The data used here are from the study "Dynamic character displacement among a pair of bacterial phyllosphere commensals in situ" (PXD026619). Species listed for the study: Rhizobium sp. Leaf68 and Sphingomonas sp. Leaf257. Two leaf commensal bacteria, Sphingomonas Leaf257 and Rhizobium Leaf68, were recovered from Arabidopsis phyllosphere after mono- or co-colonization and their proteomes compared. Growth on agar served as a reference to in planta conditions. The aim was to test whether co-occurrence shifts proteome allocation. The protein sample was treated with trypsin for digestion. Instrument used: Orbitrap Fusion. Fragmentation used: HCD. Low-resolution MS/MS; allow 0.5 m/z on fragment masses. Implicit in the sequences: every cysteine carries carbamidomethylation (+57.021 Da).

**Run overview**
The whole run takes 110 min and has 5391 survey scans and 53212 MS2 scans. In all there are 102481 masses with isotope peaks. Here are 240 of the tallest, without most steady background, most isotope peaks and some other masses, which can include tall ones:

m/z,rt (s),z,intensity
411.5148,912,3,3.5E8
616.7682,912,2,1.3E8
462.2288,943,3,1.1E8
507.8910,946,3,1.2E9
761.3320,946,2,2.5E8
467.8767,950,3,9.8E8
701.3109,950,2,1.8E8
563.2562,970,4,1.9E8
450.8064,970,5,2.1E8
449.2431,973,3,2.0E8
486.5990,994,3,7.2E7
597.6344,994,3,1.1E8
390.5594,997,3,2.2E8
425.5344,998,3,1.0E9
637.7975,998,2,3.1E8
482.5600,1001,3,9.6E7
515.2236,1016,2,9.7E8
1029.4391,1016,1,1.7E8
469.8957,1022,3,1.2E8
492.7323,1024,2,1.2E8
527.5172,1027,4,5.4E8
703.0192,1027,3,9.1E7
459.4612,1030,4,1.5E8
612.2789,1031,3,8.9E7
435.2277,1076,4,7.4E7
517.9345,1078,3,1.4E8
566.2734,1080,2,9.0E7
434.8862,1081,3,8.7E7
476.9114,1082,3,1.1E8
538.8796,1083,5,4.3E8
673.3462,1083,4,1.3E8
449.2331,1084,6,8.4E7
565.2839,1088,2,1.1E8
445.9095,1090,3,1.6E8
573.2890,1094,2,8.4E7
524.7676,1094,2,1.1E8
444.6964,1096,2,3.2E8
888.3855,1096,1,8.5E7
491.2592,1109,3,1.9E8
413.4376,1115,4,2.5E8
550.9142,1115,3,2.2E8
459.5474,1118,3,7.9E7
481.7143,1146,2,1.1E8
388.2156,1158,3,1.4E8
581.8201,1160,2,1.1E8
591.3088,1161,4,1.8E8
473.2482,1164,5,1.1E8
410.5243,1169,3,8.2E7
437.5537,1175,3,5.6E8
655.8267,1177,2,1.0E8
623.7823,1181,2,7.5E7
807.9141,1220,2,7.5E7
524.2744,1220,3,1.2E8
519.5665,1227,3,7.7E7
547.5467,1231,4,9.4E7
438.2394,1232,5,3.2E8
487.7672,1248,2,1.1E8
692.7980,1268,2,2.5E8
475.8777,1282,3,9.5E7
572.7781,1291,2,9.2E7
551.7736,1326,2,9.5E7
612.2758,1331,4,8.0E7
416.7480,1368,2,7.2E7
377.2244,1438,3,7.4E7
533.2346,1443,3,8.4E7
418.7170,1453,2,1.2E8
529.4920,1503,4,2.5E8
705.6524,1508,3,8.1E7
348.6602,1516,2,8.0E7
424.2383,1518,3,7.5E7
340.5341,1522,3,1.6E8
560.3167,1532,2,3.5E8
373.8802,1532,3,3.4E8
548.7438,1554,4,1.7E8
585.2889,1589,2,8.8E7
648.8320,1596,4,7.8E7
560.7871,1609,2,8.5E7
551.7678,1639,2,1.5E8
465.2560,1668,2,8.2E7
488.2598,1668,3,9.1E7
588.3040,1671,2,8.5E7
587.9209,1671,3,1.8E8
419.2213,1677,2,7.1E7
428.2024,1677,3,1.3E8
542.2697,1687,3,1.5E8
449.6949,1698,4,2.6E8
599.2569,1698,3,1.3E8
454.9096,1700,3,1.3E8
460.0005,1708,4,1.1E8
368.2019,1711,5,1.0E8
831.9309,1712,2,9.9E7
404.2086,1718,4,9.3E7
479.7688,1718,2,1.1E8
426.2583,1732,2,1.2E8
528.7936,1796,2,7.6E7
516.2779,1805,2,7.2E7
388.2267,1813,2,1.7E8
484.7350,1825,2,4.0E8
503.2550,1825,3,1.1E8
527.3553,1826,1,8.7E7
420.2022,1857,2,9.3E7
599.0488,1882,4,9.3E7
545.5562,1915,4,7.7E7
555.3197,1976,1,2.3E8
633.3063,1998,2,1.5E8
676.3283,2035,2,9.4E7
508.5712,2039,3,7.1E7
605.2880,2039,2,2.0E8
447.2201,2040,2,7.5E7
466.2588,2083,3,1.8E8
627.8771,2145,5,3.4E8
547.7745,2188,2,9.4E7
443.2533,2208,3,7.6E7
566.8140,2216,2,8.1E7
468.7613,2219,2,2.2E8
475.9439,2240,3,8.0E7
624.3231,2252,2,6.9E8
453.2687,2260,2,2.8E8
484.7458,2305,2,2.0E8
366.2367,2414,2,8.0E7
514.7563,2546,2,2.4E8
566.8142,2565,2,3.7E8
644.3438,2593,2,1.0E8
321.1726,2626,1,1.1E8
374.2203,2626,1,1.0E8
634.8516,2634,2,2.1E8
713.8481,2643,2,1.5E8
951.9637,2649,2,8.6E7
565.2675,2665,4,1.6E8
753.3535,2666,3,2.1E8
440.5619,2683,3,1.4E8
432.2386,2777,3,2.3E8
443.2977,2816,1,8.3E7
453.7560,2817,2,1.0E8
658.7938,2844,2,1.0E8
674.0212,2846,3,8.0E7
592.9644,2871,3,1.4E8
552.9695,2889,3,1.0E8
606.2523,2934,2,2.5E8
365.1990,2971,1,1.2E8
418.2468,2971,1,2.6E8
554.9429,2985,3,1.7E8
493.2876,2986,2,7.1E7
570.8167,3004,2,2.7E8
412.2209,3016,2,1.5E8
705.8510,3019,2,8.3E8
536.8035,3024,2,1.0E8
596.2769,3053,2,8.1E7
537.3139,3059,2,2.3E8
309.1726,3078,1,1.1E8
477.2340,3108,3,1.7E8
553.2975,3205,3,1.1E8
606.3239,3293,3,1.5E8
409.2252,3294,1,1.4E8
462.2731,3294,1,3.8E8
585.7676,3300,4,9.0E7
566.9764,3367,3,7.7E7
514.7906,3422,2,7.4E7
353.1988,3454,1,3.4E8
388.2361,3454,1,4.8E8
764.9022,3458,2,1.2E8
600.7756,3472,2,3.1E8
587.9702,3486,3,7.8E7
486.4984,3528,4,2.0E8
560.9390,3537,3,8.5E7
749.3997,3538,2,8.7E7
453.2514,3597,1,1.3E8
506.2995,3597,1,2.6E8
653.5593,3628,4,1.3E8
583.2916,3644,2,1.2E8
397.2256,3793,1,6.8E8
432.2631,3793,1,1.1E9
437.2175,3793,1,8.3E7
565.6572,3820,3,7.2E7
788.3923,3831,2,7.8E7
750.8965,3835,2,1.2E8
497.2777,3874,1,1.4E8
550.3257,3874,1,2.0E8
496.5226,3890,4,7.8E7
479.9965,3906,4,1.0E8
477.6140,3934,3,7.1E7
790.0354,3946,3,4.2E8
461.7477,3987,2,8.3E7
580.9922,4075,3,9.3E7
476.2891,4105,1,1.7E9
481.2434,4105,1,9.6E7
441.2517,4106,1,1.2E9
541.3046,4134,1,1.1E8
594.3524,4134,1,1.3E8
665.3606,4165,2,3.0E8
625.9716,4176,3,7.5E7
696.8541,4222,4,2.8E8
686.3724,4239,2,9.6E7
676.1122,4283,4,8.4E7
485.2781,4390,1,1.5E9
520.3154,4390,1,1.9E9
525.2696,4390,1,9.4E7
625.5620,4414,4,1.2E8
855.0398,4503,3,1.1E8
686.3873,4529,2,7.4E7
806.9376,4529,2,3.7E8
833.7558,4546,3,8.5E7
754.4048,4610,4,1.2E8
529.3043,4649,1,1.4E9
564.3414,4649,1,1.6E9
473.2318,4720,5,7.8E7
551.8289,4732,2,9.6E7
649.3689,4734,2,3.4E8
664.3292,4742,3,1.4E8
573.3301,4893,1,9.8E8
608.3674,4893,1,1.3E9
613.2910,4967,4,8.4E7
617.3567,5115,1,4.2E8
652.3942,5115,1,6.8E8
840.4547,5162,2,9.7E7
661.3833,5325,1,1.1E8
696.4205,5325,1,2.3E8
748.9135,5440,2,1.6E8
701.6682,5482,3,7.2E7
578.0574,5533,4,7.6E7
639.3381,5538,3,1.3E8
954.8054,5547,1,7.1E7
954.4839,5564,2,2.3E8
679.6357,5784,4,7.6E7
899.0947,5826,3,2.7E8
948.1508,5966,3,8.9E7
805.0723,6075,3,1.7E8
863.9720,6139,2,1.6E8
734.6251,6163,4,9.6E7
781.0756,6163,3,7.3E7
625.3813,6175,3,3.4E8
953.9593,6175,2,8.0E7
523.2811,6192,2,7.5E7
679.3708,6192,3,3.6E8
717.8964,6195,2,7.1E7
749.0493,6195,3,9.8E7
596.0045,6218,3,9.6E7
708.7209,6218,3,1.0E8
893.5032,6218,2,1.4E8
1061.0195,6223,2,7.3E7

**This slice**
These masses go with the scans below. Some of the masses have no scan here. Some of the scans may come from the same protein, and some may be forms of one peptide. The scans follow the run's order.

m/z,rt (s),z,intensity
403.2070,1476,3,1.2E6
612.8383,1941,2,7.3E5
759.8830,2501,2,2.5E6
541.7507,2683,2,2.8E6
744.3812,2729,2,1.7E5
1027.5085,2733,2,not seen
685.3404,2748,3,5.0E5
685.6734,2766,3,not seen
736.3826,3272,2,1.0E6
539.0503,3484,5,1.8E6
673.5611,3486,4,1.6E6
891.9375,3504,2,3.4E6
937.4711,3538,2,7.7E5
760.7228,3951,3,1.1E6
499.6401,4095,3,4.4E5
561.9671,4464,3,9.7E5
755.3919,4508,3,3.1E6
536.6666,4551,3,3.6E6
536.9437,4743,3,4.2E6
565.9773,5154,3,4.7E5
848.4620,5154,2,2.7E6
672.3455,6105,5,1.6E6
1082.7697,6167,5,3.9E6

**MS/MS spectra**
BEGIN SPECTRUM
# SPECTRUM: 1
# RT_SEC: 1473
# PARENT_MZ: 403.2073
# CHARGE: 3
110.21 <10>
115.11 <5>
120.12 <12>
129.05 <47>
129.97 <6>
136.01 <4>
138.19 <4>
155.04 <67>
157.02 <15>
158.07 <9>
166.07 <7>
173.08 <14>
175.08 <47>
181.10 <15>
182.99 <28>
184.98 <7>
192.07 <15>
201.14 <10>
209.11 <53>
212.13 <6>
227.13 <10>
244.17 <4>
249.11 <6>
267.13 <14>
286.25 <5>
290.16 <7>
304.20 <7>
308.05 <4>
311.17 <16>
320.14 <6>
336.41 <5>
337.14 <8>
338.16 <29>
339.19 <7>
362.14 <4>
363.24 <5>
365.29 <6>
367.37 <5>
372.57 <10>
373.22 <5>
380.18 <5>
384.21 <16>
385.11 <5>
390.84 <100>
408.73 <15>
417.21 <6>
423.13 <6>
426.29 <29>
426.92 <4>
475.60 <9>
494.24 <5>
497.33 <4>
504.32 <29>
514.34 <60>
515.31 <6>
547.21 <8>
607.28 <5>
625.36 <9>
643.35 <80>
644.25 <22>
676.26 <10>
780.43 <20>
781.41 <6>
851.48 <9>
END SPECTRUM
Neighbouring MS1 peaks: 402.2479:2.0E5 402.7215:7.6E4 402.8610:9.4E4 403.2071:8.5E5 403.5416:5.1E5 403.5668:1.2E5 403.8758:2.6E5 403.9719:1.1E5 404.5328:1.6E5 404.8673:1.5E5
Candidates, best first:
* EAGVAHELPER (98%)
From: Aminodeoxychorismate/anthranilate synthase component II (N4G62_06020, A0ABU5LNS8, Sphingomonas sanguinis)
Peak annotations: 110.21 is immonium H | 173.08 is a2 | 175.08 is y1 | 201.14 is b2 | 286.25 is y2-H2O | 304.20 is y2 | 384.21 is y3-NH3 | 385.11 is y3-NH3 M+1 | 390.84 is y6^2 | 426.29 is y7^2 | 475.60 is y8^2 | 497.33 is y4-NH3 | 504.32 is y9^2 | 514.34 is y4 | 515.31 is y4 M+1 | 625.36 is y5-H2O | 643.35 is y5 | 644.25 is y5 M+1 | 780.43 is y6 | 781.41 is y6 M+1 | 851.48 is y7

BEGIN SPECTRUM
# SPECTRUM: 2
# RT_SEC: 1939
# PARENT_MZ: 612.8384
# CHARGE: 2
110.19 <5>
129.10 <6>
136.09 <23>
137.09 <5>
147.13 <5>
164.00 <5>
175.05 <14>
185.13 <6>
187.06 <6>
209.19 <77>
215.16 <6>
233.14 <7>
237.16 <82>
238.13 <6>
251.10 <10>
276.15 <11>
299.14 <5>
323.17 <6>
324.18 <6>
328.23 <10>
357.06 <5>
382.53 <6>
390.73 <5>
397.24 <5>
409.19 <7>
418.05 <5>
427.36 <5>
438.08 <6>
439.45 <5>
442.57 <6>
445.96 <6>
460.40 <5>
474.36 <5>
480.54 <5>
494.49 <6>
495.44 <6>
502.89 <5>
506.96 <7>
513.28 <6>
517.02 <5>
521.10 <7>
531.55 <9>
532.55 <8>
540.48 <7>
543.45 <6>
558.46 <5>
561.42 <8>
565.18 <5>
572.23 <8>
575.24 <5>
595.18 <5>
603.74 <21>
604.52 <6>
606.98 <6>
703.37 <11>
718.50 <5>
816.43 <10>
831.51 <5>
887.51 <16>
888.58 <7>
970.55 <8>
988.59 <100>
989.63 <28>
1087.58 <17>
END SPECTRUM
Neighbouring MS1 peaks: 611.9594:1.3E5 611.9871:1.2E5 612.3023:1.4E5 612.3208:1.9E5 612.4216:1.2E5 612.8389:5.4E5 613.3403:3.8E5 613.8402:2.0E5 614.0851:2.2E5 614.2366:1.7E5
Candidates, best first:
* HVTAIQTLGER (99%)
From: Histone deacetylase (N4G62_01565, A0ABU5LLB4, Sphingomonas sanguinis)
Peak annotations: 175.05 is y1 | 209.19 is a2 | 237.16 is b2 | 409.19 is b4 | 474.36 is y4 | 575.24 is y5 | 603.74 is p-H2O^2 | 703.37 is y6 | 816.43 is y7 | 887.51 is y8 | 888.58 is y8 M+1 | 970.55 is y9-H2O | 988.59 is y9 | 989.63 is y9 M+1 | 1087.58 is y10

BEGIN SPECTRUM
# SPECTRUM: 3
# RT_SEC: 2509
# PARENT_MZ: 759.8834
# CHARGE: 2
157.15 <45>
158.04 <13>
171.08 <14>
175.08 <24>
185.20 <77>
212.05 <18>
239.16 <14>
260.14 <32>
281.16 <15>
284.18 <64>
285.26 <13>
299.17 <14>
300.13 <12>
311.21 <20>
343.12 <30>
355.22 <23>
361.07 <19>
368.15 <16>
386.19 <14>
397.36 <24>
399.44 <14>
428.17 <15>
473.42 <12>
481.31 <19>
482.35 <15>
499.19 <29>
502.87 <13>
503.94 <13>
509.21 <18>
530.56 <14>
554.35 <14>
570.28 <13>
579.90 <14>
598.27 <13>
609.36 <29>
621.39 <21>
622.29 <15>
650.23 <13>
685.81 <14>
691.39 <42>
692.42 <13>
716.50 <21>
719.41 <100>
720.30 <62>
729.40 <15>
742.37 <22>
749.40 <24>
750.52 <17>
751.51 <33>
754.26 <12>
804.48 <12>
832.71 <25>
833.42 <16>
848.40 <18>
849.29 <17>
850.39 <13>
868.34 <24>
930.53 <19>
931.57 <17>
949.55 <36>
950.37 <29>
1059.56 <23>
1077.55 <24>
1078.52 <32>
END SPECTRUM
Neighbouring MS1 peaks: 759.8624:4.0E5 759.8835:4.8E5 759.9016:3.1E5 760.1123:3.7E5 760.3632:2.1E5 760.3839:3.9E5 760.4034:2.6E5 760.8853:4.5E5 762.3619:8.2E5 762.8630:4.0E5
Candidates, best first:
* AIVASGATEPLSCSR (99%)
From: Amino acid permease (NS258_01210, A0A147IJF5, Sphingomonas sanguinis)
Peak annotations: 157.15 is a2 or y1-H2O | 175.08 is y1 | 185.20 is b2 | 284.18 is b3 | 355.22 is b4 | 481.31 is b6-H2O | 499.19 is b6 | 509.21 is y4 | 570.28 is b7 | 622.29 is y5 | 719.41 is y6 | 848.40 is y7 | 949.55 is y8 | 1077.55 is y10

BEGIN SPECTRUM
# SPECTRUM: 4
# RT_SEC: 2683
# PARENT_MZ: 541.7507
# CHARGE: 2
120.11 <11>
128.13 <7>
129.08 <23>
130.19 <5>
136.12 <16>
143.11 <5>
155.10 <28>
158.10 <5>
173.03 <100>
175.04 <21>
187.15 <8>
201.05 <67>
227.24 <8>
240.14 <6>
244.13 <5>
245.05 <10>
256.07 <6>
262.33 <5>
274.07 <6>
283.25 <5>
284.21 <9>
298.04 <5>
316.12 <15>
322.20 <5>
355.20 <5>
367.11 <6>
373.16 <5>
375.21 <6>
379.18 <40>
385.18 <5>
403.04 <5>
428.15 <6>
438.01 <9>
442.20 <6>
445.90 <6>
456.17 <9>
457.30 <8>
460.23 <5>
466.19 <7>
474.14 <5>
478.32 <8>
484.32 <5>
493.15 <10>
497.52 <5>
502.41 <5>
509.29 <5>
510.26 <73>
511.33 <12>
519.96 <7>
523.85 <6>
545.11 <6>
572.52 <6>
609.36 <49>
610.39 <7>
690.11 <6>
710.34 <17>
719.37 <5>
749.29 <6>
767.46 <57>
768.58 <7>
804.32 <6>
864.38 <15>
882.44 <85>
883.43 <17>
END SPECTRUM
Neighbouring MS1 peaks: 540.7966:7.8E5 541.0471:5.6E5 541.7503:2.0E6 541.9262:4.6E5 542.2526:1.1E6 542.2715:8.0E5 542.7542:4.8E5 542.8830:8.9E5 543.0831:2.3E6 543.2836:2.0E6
Candidates, best first:
* AEDGTVMGFR (99%)
From: Aminodeoxychorismate/anthranilate synthase component II (N4G62_06020, A0ABU5LNS8, Sphingomonas sanguinis)
Peak annotations: 120.11 is immonium F | 158.10 is y1-NH3 | 173.03 is a2 | 175.04 is y1 | 201.05 is b2 | 298.04 is b3-H2O | 316.12 is b3 | 322.20 is y2 | 355.20 is b4-H2O | 373.16 is b4 | 379.18 is y3 | 456.17 is b5-H2O | 474.14 is b5 | 493.15 is y4-NH3 | 510.26 is y4 | 511.33 is y4 M+1 | 609.36 is y5 | 610.39 is y5 M+1 | 710.34 is y6 | 749.29 is y7-H2O | 767.46 is y7 | 768.58 is y7 M+1 | 864.38 is y8-H2O | 882.44 is y8 | 883.43 is y8 M+1

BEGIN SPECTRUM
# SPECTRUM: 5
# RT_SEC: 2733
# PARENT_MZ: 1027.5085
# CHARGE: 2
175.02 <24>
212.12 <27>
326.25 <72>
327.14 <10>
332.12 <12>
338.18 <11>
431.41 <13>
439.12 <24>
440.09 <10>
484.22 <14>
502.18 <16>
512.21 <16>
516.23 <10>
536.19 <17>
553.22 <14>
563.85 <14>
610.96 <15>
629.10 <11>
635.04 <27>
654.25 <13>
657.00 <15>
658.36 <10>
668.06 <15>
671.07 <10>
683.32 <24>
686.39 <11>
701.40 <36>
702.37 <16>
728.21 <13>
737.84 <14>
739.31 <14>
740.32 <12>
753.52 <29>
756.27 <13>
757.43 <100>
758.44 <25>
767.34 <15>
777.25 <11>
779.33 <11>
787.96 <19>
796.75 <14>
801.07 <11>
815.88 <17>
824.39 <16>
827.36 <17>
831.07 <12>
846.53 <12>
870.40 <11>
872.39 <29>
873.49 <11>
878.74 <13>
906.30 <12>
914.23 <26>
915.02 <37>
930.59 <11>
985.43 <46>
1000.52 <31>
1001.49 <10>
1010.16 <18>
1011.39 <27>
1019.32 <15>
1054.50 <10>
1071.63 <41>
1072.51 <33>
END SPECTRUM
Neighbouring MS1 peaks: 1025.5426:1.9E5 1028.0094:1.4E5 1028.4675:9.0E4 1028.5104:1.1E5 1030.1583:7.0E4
Candidates, best first:
* LNPNNPYAVAGADPTQNAAR (99%)
From: TonB-dependent receptor (N4G62_00160, A0ABU5LKI1, Sphingomonas sanguinis)
Peak annotations: 175.02 is y1 | 431.41 is y4 | 439.12 is b4 | 536.19 is b5-NH3 | 553.22 is b5 | 757.43 is y7 | 758.44 is y7 M+1 | 872.39 is y8 | 873.49 is y8 M+1 | 914.23 is y18^2 | 1000.52 is y10 | 1001.49 is y10 M+1 | 1054.50 is b10 | 1071.63 is y11 | 1072.51 is y11 M+1

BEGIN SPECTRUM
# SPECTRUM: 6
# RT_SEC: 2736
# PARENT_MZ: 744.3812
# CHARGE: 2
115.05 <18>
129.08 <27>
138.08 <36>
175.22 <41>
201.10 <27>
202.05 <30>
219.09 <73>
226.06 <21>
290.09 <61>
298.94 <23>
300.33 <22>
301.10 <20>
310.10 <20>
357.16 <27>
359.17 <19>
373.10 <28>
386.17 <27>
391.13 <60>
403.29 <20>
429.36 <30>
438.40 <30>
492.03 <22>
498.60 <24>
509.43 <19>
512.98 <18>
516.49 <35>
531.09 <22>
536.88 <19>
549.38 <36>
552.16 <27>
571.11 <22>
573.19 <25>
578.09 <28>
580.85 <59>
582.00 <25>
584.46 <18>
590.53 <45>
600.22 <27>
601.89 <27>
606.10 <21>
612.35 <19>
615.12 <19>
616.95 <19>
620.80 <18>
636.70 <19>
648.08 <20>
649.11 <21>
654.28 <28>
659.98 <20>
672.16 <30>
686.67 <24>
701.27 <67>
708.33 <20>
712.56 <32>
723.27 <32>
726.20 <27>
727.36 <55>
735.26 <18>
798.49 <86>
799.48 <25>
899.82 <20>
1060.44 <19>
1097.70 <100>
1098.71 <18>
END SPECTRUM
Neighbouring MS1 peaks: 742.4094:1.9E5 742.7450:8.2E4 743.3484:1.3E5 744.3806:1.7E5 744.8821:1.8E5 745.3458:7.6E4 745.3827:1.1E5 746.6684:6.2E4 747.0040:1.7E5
Candidates, best first:
* AM(+15.99)ATPTTPQGIIDR (99%)
From: Beta-lactamase (NS258_04320, A0A147JB55, Sphingomonas sanguinis)
Peak annotations: 175.22 is y1 | 201.10 is b2-H2O | 219.09 is b2 | 290.09 is y2 or b3 | 373.10 is b4-H2O | 386.17 is y3-NH3 | 391.13 is b4 | 403.29 is y3 | 516.49 is y4 | 549.38 is y10^2 | 573.19 is y5 | 672.16 is b7-H2O | 701.27 is y6 | 735.26 is p-H2O^2 | 798.49 is y7 | 799.48 is y7 M+1 | 1097.70 is y10 | 1098.71 is y10 M+1

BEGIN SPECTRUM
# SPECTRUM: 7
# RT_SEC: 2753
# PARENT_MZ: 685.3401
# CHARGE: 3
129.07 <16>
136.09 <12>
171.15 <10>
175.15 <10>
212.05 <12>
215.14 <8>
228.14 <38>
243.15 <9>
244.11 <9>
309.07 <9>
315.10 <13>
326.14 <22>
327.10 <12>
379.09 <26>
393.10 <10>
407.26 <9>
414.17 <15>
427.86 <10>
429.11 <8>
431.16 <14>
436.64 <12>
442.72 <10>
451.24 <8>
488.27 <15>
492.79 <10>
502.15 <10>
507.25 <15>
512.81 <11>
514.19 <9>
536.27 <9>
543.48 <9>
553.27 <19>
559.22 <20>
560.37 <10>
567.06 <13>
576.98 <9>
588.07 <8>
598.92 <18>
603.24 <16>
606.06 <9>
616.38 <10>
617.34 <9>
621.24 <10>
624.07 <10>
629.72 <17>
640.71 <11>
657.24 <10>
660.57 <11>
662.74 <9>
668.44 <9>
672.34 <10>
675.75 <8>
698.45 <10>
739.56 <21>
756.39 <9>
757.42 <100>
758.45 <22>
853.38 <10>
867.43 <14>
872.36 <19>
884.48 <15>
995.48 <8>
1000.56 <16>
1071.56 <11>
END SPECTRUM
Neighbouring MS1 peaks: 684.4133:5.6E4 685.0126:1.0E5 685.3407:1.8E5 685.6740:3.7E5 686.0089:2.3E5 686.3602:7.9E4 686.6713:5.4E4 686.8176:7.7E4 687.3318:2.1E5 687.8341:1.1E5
Same neutral mass as scan 5, at another charge and at about the same time. Recurring here: that scan's b5, y1, y4, y7, y8, y10 and y11.
Candidates, best first:
* LNPNNPYAVAGADPTQNAAR (99%)
From: TonB-dependent receptor (N4G62_00160, A0ABU5LKI1, Sphingomonas sanguinis)
Peak annotations: 136.09 is immonium Y | 175.15 is y1 | 228.14 is b2 | 414.17 is y4-NH3 | 431.16 is y4 | 536.27 is y11^2 or b5-NH3 | 553.27 is b5 | 559.22 is y5 | 560.37 is y5 M+1 | 621.24 is y13^2 | 757.42 is y7 | 758.45 is y7 M+1 | 867.43 is b8-NH3 | 872.36 is y8 | 884.48 is b8 | 1000.56 is y10 | 1071.56 is y11

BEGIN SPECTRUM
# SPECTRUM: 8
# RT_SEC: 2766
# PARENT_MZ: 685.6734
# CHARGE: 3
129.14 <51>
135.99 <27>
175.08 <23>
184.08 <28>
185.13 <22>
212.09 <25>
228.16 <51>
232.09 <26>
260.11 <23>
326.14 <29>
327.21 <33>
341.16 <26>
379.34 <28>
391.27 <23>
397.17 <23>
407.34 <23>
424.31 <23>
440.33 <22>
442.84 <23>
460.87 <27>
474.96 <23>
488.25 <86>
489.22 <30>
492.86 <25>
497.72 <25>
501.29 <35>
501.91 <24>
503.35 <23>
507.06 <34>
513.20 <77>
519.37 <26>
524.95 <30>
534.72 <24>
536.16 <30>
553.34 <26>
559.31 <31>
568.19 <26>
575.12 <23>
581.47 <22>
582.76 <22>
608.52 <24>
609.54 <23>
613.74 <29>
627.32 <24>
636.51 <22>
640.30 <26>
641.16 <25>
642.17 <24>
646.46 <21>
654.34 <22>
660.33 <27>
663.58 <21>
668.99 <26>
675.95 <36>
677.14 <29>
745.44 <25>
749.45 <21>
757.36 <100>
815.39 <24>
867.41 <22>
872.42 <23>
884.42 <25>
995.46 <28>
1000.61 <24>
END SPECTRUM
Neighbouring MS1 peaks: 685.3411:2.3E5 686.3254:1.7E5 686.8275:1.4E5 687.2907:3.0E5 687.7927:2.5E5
Candidates, best first:
* LNPNNPYAVAGADPTQNAAR selected as M+1 (99%)
From: TonB-dependent receptor (N4G62_00160, A0ABU5LKI1, Sphingomonas sanguinis)
Peak annotations: 135.99 is immonium Y | 175.08 is y1 | 228.16 is b2 | 379.34 is y7^2 | 536.16 is y11^2 or b5-NH3 | 553.34 is b5 | 559.31 is y5 | 660.33 is y6 | 757.36 is y7 | 867.41 is b8-NH3 | 872.42 is y8 | 884.42 is b8 | 1000.61 is y10

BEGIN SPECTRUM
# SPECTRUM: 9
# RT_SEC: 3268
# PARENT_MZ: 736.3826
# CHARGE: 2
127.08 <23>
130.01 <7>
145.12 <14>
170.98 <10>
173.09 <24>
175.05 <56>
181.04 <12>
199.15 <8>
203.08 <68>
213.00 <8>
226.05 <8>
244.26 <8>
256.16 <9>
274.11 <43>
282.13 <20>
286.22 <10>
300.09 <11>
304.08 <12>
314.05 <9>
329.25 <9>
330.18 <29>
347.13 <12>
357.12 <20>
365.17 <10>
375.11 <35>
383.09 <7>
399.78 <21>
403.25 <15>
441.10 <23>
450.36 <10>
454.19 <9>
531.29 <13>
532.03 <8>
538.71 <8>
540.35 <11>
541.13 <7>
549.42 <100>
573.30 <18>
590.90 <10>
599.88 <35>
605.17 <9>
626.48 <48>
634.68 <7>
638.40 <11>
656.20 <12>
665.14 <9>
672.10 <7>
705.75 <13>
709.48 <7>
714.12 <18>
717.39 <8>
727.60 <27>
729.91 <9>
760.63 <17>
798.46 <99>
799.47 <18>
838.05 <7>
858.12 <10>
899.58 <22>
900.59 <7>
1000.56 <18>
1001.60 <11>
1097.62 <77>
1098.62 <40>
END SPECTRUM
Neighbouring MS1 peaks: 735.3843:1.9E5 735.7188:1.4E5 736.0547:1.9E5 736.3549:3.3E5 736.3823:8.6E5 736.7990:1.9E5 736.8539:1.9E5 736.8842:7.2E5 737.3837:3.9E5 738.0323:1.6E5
Relative to scan 6, the neutral mass is about 16.00 Da lighter. Recurring here: scan 6's y3, y7, y10 and y10^2. Moved by the same mass: that scan's b2 to 203.08, b4 to 375.11.
Candidates, best first:
* AMATPTTPQGIIDR (99%)
From: Beta-lactamase (NS258_04320, A0A147JB55, Sphingomonas sanguinis)
Peak annotations: 175.05 is a2 or y1 | 203.08 is b2 | 256.16 is b3-H2O | 274.11 is b3 | 347.13 is a4 | 357.12 is b4-H2O | 375.11 is b4 | 399.78 is y7^2 | 403.25 is y3 | 450.36 is y8^2 | 454.19 is b5-H2O | 549.42 is y10^2 | 573.30 is b6 or y5 | 599.88 is y11^2 | 626.48 is y12-H2O^2 | 727.60 is p-H2O^2 | 798.46 is y7 | 799.47 is y7 M+1 | 899.58 is y8 | 900.59 is y8 M+1 | 1000.56 is y9 | 1001.60 is y9 M+1 | 1097.62 is y10 | 1098.62 is y10 M+1

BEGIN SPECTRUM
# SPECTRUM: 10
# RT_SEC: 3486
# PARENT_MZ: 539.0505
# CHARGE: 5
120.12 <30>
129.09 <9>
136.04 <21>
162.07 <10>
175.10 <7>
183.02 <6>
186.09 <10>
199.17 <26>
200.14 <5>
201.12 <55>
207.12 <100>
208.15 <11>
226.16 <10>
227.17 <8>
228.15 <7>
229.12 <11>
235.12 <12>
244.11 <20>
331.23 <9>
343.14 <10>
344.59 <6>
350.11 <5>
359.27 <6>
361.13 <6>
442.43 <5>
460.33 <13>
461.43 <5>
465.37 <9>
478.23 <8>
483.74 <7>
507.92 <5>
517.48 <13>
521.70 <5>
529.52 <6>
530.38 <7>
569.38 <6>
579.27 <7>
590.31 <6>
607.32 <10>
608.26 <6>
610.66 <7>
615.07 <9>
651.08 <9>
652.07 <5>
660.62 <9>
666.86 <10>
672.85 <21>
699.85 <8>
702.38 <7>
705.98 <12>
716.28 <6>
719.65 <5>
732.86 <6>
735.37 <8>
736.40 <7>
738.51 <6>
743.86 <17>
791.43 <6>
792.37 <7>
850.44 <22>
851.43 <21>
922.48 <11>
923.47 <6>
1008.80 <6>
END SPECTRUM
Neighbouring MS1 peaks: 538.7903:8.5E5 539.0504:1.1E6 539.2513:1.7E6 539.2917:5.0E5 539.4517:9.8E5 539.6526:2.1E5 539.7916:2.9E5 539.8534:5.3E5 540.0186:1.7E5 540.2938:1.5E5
Candidates, best first:
* SFDLNVSGRYDHYSQGYSHFSPK (99%)
From: TonB-dependent receptor (N4G62_00160, A0ABU5LKI1, Sphingomonas sanguinis)
Peak annotations: 120.12 is immonium F | 129.09 is y1-H2O | 136.04 is immonium Y | 207.12 is a2 | 226.16 is y2-H2O | 235.12 is b2 | 244.11 is y2 | 331.23 is y3 | 350.11 is b3 | 460.33 is y4-H2O | 461.43 is y4-H2O M+1 | 478.23 is y4 | 569.38 is y10^2 | 651.08 is y11^2 | 672.85 is y17^3 | 702.38 is y6 | 705.98 is y18^3 | 743.86 is y19^3 | 922.48 is y8 | 923.47 is y8 M+1

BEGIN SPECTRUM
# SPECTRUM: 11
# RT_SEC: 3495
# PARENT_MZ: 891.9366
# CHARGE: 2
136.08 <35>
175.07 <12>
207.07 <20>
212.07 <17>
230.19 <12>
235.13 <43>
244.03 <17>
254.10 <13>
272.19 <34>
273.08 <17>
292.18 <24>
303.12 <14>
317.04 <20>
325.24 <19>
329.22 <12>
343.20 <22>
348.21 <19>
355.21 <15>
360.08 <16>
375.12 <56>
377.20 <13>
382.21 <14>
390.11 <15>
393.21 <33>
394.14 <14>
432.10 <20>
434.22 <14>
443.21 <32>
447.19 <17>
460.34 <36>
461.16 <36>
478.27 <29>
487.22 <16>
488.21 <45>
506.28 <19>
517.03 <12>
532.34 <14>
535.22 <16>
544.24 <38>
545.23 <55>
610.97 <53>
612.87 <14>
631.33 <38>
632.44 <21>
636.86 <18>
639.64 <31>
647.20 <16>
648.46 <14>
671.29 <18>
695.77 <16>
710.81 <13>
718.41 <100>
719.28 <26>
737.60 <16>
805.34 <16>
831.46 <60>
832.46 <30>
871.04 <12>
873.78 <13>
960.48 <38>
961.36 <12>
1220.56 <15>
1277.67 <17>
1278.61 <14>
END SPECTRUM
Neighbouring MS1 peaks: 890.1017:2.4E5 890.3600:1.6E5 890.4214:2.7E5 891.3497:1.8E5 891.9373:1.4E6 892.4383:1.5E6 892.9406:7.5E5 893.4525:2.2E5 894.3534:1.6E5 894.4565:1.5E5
Candidates, best first:
* YAGTLGPYELSSGGGTPR (99%)
From: TonB-dependent receptor (N4G62_00160, A0ABU5LKI1, Sphingomonas sanguinis)
Peak annotations: 175.07 is y1 | 207.07 is a2 | 235.13 is b2 | 254.10 is y2-H2O | 272.19 is y2 | 292.18 is b3 | 355.21 is y3-H2O | 375.12 is b4-H2O | 393.21 is b4 | 478.27 is a5 | 487.22 is y5 | 488.21 is b5-H2O | 506.28 is b5 | 535.22 is a6 | 544.24 is y6 | 545.23 is b6-H2O | 610.97 is y12^2 | 631.33 is y7 | 632.44 is y7 M+1 | 639.64 is y13^2 | 718.41 is y8 | 719.28 is y8 M+1 | 805.34 is b8-H2O | 831.46 is y9 | 832.46 is y9 M+1 | 960.48 is y10 | 961.36 is y10 M+1 | 1220.56 is y12 | 1277.67 is y13

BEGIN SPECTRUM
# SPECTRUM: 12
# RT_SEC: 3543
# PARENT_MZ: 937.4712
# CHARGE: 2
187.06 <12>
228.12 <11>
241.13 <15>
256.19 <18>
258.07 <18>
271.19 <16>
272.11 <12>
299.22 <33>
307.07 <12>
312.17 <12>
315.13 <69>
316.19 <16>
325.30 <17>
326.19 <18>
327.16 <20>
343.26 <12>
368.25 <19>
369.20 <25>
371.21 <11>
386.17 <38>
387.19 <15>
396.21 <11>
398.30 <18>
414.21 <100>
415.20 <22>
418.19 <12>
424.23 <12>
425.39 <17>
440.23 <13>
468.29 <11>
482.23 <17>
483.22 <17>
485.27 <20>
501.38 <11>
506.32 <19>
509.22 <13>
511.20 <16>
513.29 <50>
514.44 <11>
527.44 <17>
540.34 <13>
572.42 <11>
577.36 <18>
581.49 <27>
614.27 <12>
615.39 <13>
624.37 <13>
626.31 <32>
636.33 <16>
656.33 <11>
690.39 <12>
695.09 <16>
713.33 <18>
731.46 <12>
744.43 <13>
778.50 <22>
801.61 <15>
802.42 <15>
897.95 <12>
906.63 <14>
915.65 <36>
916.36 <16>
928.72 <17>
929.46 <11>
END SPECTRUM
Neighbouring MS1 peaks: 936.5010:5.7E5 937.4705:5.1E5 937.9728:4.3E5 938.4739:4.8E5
Candidates, best first:
* DAAGVVLSPGTSELAAQCK (99%)
From: Amino acid permease (NS258_01210, A0A147IJF5, Sphingomonas sanguinis)
Peak annotations: 187.06 is b2 | 258.07 is b3 | 307.07 is y2 | 315.13 is b4 | 386.17 is a5 | 396.21 is b5-H2O | 414.21 is b5 | 415.20 is b5 M+1 | 418.19 is y3-NH3 | 485.27 is a6 | 506.32 is y4 | 513.29 is b6 | 514.44 is b6 M+1 | 577.36 is y5 | 581.49 is y11^2 | 626.31 is b7 | 690.39 is y6 | 713.33 is b8 | 928.72 is p-H2O^2

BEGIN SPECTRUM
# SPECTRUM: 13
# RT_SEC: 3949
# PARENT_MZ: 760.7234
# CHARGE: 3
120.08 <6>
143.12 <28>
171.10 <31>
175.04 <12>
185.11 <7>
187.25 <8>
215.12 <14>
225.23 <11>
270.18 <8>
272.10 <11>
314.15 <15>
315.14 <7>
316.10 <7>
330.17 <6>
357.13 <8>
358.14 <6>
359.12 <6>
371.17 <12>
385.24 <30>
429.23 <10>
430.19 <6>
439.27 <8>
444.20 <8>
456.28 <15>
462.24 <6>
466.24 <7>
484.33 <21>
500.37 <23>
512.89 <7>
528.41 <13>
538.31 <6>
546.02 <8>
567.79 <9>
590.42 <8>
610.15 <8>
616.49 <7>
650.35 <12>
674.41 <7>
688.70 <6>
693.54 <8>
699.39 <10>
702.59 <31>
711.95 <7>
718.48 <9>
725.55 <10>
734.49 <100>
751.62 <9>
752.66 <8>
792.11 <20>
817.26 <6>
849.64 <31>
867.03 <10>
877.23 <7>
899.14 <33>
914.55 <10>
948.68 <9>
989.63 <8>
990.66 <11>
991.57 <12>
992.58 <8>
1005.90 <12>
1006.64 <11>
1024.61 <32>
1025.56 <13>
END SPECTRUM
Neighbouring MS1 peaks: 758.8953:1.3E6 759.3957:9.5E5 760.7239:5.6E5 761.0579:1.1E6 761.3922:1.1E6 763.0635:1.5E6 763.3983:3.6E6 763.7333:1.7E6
Candidates, best first:
* GIVDVVDDPAM(+15.99)QPEVAKPLDR (99%)
From: Amino acid permease (NS258_01210, A0A147IJF5, Sphingomonas sanguinis)
Peak annotations: 143.12 is a2 | 171.10 is b2 | 175.04 is y1 | 270.18 is b3 | 385.24 is b4 | 466.24 is b5-H2O | 484.33 is b5 | 500.37 is y4 | 512.89 is y9^2 | 528.41 is y14^3 | 650.35 is y11^2 | 699.39 is y6 | 725.55 is y13-H2O^2 | 734.49 is y13^2 | 792.11 is y14^2 | 849.64 is y15^2 | 899.14 is y16^2 | 948.68 is y17^2 | 1005.90 is y18^2 | 1024.61 is y9 | 1025.56 is y9 M+1

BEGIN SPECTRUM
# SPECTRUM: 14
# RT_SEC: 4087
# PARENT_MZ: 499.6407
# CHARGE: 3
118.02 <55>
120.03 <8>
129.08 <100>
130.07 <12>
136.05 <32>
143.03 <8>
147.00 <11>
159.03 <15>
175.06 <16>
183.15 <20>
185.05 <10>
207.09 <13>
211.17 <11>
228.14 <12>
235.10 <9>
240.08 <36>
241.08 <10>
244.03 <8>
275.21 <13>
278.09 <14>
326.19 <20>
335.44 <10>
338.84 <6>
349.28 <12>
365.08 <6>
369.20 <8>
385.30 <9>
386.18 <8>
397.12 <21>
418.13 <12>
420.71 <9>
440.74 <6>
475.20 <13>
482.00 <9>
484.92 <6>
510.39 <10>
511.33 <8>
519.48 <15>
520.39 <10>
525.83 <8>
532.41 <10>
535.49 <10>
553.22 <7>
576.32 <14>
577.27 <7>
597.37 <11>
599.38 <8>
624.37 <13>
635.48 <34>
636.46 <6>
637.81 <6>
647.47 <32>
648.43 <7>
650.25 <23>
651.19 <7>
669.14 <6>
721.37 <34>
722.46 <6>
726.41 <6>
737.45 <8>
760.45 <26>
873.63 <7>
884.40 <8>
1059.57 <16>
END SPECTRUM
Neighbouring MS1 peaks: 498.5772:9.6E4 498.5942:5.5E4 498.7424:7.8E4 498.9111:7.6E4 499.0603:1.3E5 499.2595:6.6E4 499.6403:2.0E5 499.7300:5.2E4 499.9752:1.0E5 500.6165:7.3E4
Candidates, best first:
* VKPLDAILATAEKK (99%)
From: Amino acid permease (NS258_01210, A0A147IJF5, Sphingomonas sanguinis)
Peak annotations: 129.08 is y1-H2O | 147.00 is y1 | 211.17 is b2-NH3 | 228.14 is b2 | 275.21 is y2 | 369.20 is b7^2 | 475.20 is y4 | 553.22 is b5 | 576.32 is y5 | 577.27 is y5 M+1 | 624.37 is b6 | 635.48 is y12^2 | 647.47 is y6 | 648.43 is y6 M+1 | 737.45 is b7 | 760.45 is y7 | 873.63 is y8 | 1059.57 is y10

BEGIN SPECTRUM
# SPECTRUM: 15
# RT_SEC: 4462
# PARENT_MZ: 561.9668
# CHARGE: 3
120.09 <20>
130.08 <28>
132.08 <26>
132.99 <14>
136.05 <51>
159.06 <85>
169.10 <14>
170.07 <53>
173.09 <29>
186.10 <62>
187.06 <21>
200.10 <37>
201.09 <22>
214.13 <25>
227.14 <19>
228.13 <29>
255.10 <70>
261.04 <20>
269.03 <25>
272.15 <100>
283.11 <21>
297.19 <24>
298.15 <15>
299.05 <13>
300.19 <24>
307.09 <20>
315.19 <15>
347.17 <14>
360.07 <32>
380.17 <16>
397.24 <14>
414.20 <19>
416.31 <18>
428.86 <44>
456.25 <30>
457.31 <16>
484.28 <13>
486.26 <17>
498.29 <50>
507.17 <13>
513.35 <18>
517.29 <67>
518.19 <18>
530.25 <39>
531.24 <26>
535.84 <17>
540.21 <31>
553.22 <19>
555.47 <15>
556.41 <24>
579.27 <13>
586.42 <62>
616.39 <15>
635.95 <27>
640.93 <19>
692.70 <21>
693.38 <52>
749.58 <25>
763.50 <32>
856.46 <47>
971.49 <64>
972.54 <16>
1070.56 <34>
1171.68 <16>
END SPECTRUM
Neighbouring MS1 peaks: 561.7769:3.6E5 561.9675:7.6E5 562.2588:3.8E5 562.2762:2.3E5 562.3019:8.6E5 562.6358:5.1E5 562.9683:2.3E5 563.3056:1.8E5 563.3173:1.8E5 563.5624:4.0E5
Candidates, best first:
* WLNVTVDYYNIRK (99%)
From: TonB-dependent receptor (N4G62_00160, A0ABU5LKI1, Sphingomonas sanguinis)
Peak annotations: 130.08 is y1-NH3 | 136.05 is immonium Y | 159.06 is immonium W | 272.15 is a2 | 300.19 is b2 | 347.17 is y5^2 | 397.24 is b3-NH3 | 414.20 is b3 | 416.31 is y3 | 428.86 is y6^2 | 486.26 is y7^2 | 513.35 is b4 or y4-NH3 | 530.25 is y4 | 535.84 is y8^2 | 586.42 is y9^2 | 635.95 is y10^2 | 693.38 is y5 | 749.58 is y12^2 | 856.46 is y6 | 971.49 is y7 | 972.54 is y7 M+1 | 1070.56 is y8 | 1171.68 is y9

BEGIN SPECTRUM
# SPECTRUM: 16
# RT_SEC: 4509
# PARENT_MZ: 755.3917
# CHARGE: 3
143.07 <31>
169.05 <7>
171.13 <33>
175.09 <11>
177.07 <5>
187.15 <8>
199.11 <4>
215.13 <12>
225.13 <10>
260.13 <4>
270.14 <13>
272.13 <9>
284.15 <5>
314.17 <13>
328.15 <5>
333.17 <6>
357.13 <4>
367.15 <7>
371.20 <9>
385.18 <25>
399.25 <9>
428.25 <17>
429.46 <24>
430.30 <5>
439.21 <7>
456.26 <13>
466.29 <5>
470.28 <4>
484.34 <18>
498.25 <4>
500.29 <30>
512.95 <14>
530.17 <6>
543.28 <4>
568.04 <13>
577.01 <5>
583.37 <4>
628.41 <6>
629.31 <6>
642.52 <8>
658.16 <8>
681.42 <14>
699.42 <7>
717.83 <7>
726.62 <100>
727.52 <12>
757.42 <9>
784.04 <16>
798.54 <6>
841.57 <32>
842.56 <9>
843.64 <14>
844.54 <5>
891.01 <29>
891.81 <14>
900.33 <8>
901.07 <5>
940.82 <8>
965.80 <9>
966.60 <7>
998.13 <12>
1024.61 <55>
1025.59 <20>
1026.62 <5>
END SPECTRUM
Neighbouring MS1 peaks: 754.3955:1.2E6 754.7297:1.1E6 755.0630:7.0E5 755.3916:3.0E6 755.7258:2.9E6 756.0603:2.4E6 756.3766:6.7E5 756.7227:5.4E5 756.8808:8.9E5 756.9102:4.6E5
Compared with scan 13, this peptide measures about 16.00 Da lighter. Recurring here: that scan's b2, b3, b5, y1, y4, y6, y9 and y9^2. Shifted by that mass, divided by the ion's charge: that scan's y11^2 to 642.52, y13^2 to 726.62, y14^2 to 784.04, y15^2 to 841.57, y16^2 to 891.01.
Candidates, best first:
* GIVDVVDDPAMQPEVAKPLDR (99%)
From: Amino acid permease (NS258_01210, A0A147IJF5, Sphingomonas sanguinis)
Peak annotations: 143.07 is a2 | 171.13 is b2 | 175.09 is y1 | 270.14 is b3 | 272.13 is y2-H2O | 367.15 is b4-H2O | 385.18 is b4 or y3-H2O | 466.29 is b5-H2O | 484.34 is b5 | 500.29 is y4 | 512.95 is y9^2 | 568.04 is y10-H2O^2 | 577.01 is y10^2 | 583.37 is b6 | 628.41 is y5 | 642.52 is y11^2 | 681.42 is y6-H2O | 699.42 is y6 | 726.62 is y13^2 | 784.04 is y14^2 | 798.54 is y7 | 841.57 is y15^2 | 891.01 is y16^2 | 940.82 is y17^2 | 998.13 is y18^2 | 1024.61 is y9 | 1025.59 is y9 M+1

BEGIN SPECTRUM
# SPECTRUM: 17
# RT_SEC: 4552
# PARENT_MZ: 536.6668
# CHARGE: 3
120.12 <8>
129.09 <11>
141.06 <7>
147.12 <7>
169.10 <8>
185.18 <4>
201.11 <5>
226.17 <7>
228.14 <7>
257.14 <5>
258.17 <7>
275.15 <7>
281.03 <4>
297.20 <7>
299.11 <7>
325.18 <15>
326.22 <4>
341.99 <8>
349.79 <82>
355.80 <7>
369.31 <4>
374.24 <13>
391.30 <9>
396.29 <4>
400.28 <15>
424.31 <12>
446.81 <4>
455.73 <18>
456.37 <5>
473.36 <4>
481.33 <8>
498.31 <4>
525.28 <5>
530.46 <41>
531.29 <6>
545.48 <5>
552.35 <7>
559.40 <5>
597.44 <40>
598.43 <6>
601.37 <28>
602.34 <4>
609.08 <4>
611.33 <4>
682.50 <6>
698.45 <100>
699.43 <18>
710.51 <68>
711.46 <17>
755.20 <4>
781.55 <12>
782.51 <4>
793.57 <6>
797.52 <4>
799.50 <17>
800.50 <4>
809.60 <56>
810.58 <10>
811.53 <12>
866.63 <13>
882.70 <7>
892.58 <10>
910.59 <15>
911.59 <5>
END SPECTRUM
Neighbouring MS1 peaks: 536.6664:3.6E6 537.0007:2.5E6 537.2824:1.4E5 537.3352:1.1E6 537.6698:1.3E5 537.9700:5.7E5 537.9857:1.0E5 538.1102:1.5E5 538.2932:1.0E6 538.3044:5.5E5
Candidates, best first:
* VLRLDLVTPAGVVQK (99%)
From: TonB-dependent receptor (N4G62_00160, A0ABU5LKI1, Sphingomonas sanguinis)
Peak annotations: 129.09 is y1-H2O | 147.12 is y1 | 258.17 is y2-NH3 | 275.15 is y2 | 349.79 is y7^2 | 355.80 is b6^2 | 369.31 is b3 | 374.24 is y3 | 391.30 is y8-H2O^2 | 400.28 is y8^2 | 455.73 is b8^2 | 473.36 is y4 | 530.46 is y5 | 531.29 is y5 M+1 | 597.44 is b5 | 598.43 is b5 M+1 | 601.37 is y6 | 602.34 is y6 M+1 | 682.50 is a6 | 698.45 is y7 or y13^2 | 710.51 is b6 | 711.46 is b6 M+1 | 755.20 is y14^2 | 781.55 is a7 or y8-H2O | 799.50 is y8 | 800.50 is y8 M+1 | 809.60 is b7 | 810.58 is b7 M+1 | 892.58 is b8-H2O | 910.59 is b8 | 911.59 is b8 M+1

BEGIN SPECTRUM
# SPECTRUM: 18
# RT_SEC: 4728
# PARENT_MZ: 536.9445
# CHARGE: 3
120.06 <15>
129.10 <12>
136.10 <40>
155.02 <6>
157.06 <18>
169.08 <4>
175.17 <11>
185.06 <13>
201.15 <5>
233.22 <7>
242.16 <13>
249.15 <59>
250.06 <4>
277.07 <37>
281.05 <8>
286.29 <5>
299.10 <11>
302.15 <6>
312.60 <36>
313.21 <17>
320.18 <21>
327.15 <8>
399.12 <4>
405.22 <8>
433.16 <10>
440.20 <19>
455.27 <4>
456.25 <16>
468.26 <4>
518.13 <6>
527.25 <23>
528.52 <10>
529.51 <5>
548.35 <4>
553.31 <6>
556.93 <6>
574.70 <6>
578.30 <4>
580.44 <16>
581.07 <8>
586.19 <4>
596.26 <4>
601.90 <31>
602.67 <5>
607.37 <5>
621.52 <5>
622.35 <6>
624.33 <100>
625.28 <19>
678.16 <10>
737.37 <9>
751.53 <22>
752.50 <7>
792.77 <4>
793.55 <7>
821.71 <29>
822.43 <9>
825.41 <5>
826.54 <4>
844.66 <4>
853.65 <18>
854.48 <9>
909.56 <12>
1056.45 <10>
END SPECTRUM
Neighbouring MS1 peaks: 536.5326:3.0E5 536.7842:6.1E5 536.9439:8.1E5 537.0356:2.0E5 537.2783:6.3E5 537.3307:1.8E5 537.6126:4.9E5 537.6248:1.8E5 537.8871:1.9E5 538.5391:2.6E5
Candidates, best first:
* IYYLFGDIPAGSHR (99%)
From: TonB-dependent receptor (N4G62_00160, A0ABU5LKI1, Sphingomonas sanguinis)
Peak annotations: 120.06 is immonium F | 136.10 is immonium Y | 157.06 is y1-H2O or y2^2 | 175.17 is y1 | 249.15 is a2 | 277.07 is b2 | 312.60 is y6^2 | 399.12 is y3 | 440.20 is b3 | 455.27 is y9^2 | 456.25 is y4 | 527.25 is y5 | 553.31 is b4 | 607.37 is y6-NH3 | 624.33 is y6 | 625.28 is y6 M+1 | 737.37 is y7 | 909.56 is y9 | 1056.45 is y10

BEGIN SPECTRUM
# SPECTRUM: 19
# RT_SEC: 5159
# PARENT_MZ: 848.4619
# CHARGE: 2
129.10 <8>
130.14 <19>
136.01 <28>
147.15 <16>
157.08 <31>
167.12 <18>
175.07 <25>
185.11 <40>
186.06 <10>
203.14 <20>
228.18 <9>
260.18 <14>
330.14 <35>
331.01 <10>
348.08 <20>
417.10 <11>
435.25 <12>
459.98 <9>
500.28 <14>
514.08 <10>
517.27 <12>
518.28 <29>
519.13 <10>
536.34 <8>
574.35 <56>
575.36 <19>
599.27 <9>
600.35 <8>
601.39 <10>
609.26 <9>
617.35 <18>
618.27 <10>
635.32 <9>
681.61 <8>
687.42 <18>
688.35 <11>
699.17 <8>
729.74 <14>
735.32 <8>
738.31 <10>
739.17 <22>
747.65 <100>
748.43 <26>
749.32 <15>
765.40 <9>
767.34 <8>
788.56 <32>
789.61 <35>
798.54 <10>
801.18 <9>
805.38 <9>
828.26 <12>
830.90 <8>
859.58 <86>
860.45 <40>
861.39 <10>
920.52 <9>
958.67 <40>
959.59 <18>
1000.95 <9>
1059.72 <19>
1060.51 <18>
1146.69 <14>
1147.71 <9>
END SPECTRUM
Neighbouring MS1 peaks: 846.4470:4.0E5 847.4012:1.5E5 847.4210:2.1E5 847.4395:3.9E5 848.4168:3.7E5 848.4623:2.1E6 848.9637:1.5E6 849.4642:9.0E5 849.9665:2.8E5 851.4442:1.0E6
Candidates, best first:
* TTPSYSTVATIGGSLLK (99%)
From: TonB-dependent receptor (N4G62_00160, A0ABU5LKI1, Sphingomonas sanguinis)
Peak annotations: 129.10 is y1-H2O | 130.14 is y1-NH3 | 136.01 is immonium Y | 147.15 is y1 | 175.07 is a2 | 185.11 is b2-H2O | 203.14 is b2 | 260.18 is y2 | 517.27 is y5 | 574.35 is y6 | 575.36 is y6 M+1 | 609.26 is a6 | 687.42 is y7 | 688.35 is y7 M+1 | 699.17 is y14^2 | 738.31 is b7 | 747.65 is y15^2 | 788.56 is y8 | 859.58 is y9 | 860.45 is y9 M+1 | 958.67 is y10 | 959.59 is y10 M+1 | 1059.72 is y11 | 1146.69 is y12 | 1147.71 is y12 M+1

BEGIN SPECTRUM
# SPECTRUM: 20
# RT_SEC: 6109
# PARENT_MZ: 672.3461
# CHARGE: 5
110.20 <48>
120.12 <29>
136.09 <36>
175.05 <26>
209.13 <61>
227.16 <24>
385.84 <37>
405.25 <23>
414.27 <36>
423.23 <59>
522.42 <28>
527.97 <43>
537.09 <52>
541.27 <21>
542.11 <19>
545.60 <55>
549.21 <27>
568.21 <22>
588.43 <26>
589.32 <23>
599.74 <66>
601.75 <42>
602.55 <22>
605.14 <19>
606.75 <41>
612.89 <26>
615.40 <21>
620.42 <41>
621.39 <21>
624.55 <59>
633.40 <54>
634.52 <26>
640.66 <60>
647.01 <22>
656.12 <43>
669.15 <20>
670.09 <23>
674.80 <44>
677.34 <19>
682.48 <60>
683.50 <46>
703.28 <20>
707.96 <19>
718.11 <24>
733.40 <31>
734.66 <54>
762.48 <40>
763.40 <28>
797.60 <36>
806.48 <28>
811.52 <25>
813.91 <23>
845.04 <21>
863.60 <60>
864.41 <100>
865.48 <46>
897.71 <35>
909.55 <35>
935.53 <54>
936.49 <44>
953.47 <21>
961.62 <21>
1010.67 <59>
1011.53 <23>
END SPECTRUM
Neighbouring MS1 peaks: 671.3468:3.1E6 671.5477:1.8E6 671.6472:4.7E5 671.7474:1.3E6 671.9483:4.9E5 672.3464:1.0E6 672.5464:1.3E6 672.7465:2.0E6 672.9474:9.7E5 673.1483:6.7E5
Candidates, best first:
* HATLPIHGVQFHPESIATEYGHAMLANFLR (99%)
From: Aminodeoxychorismate/anthranilate synthase component II (N4G62_06020, A0ABU5LNS8, Sphingomonas sanguinis)
Peak annotations: 110.20 is immonium H | 120.12 is immonium F | 136.09 is immonium Y | 175.05 is y1 | 209.13 is b2 | 385.84 is b7^2 | 405.25 is b4-H2O | 414.27 is b8^2 | 423.23 is b4 | 527.97 is b10^2 | 549.21 is y4 | 612.89 is b17^3 | 615.40 is b6-H2O | 620.42 is y5 | 621.39 is y5 M+1 | 633.40 is b6 | 634.52 is b6 M+1 | 647.01 is y11^2 | 670.09 is b12^2 | 733.40 is y6 | 797.60 is y14^2 | 811.52 is y21^3 | 863.60 is y23^3 | 864.41 is y7 | 865.48 is y7 M+1 | 897.71 is y16^2 | 935.53 is y8 | 1010.67 is y18^2

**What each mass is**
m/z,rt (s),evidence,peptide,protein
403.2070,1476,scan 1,EAGVAHELPER,Aminodeoxychorismate/anthranilate synthase component II (A0ABU5LNS8)
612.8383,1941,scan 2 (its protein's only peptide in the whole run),HVTAIQTLGER,Histone deacetylase (A0ABU5LLB4) (rests on one peptide)
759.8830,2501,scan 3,AIVASGATEPLSCSR,Amino acid permease (A0A147IJF5)
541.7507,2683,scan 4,AEDGTVMGFR,Aminodeoxychorismate/anthranilate synthase component II (A0ABU5LNS8)
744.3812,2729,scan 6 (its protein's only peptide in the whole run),AM(+15.99)ATPTTPQGIIDR,Beta-lactamase (A0A147JB55) (rests on one peptide)
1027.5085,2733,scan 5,LNPNNPYAVAGADPTQNAAR,TonB-dependent receptor (A0ABU5LKI1)
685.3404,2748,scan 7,LNPNNPYAVAGADPTQNAAR,TonB-dependent receptor (A0ABU5LKI1)
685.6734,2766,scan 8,LNPNNPYAVAGADPTQNAAR selected as M+1,TonB-dependent receptor (A0ABU5LKI1)
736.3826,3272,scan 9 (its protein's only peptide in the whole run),AMATPTTPQGIIDR,Beta-lactamase (A0A147JB55) (rests on one peptide)
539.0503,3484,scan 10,SFDLNVSGRYDHYSQGYSHFSPK,TonB-dependent receptor (A0ABU5LKI1)
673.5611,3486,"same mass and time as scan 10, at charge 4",SFDLNVSGRYDHYSQGYSHFSPK,TonB-dependent receptor (A0ABU5LKI1)
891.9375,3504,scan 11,YAGTLGPYELSSGGGTPR,TonB-dependent receptor (A0ABU5LKI1)
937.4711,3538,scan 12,DAAGVVLSPGTSELAAQCK,Amino acid permease (A0A147IJF5)
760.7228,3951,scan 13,GIVDVVDDPAM(+15.99)QPEVAKPLDR,Amino acid permease (A0A147IJF5)
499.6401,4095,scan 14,VKPLDAILATAEKK,Amino acid permease (A0A147IJF5)
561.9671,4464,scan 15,WLNVTVDYYNIRK,TonB-dependent receptor (A0ABU5LKI1)
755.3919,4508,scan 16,GIVDVVDDPAMQPEVAKPLDR,Amino acid permease (A0A147IJF5)
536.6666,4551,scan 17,VLRLDLVTPAGVVQK,TonB-dependent receptor (A0ABU5LKI1)
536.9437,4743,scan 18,IYYLFGDIPAGSHR,TonB-dependent receptor (A0ABU5LKI1)
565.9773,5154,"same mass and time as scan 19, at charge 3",TTPSYSTVATIGGSLLK,TonB-dependent receptor (A0ABU5LKI1)
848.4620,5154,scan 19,TTPSYSTVATIGGSLLK,TonB-dependent receptor (A0ABU5LKI1)
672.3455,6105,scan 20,HATLPIHGVQFHPESIATEYGHAMLANFLR,Aminodeoxychorismate/anthranilate synthase component II (A0ABU5LNS8)
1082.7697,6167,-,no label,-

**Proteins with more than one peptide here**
- Scans 1, 4 and 20: 3 peptides of Aminodeoxychorismate/anthranilate synthase component II (N4G62_06020, A0ABU5LNS8, Sphingomonas sanguinis). These scans cover residues 145-195 of its 204 residues.
- Scans 3, 12, 13, 14 and 16: 4 peptides of Amino acid permease (NS258_01210, A0A147IJF5, Sphingomonas sanguinis). These scans cover residues 6-19, 283-316 and 492-512 of its 512 residues.
- Scans 5, 7, 8, 10, 11, 15, 17, 18 and 19: 7 peptides of TonB-dependent receptor (N4G62_00160, A0ABU5LKI1, Sphingomonas sanguinis). These scans cover residues 444-477, 552-568, 630-652, 744-756 and 855-887 of its 1018 residues.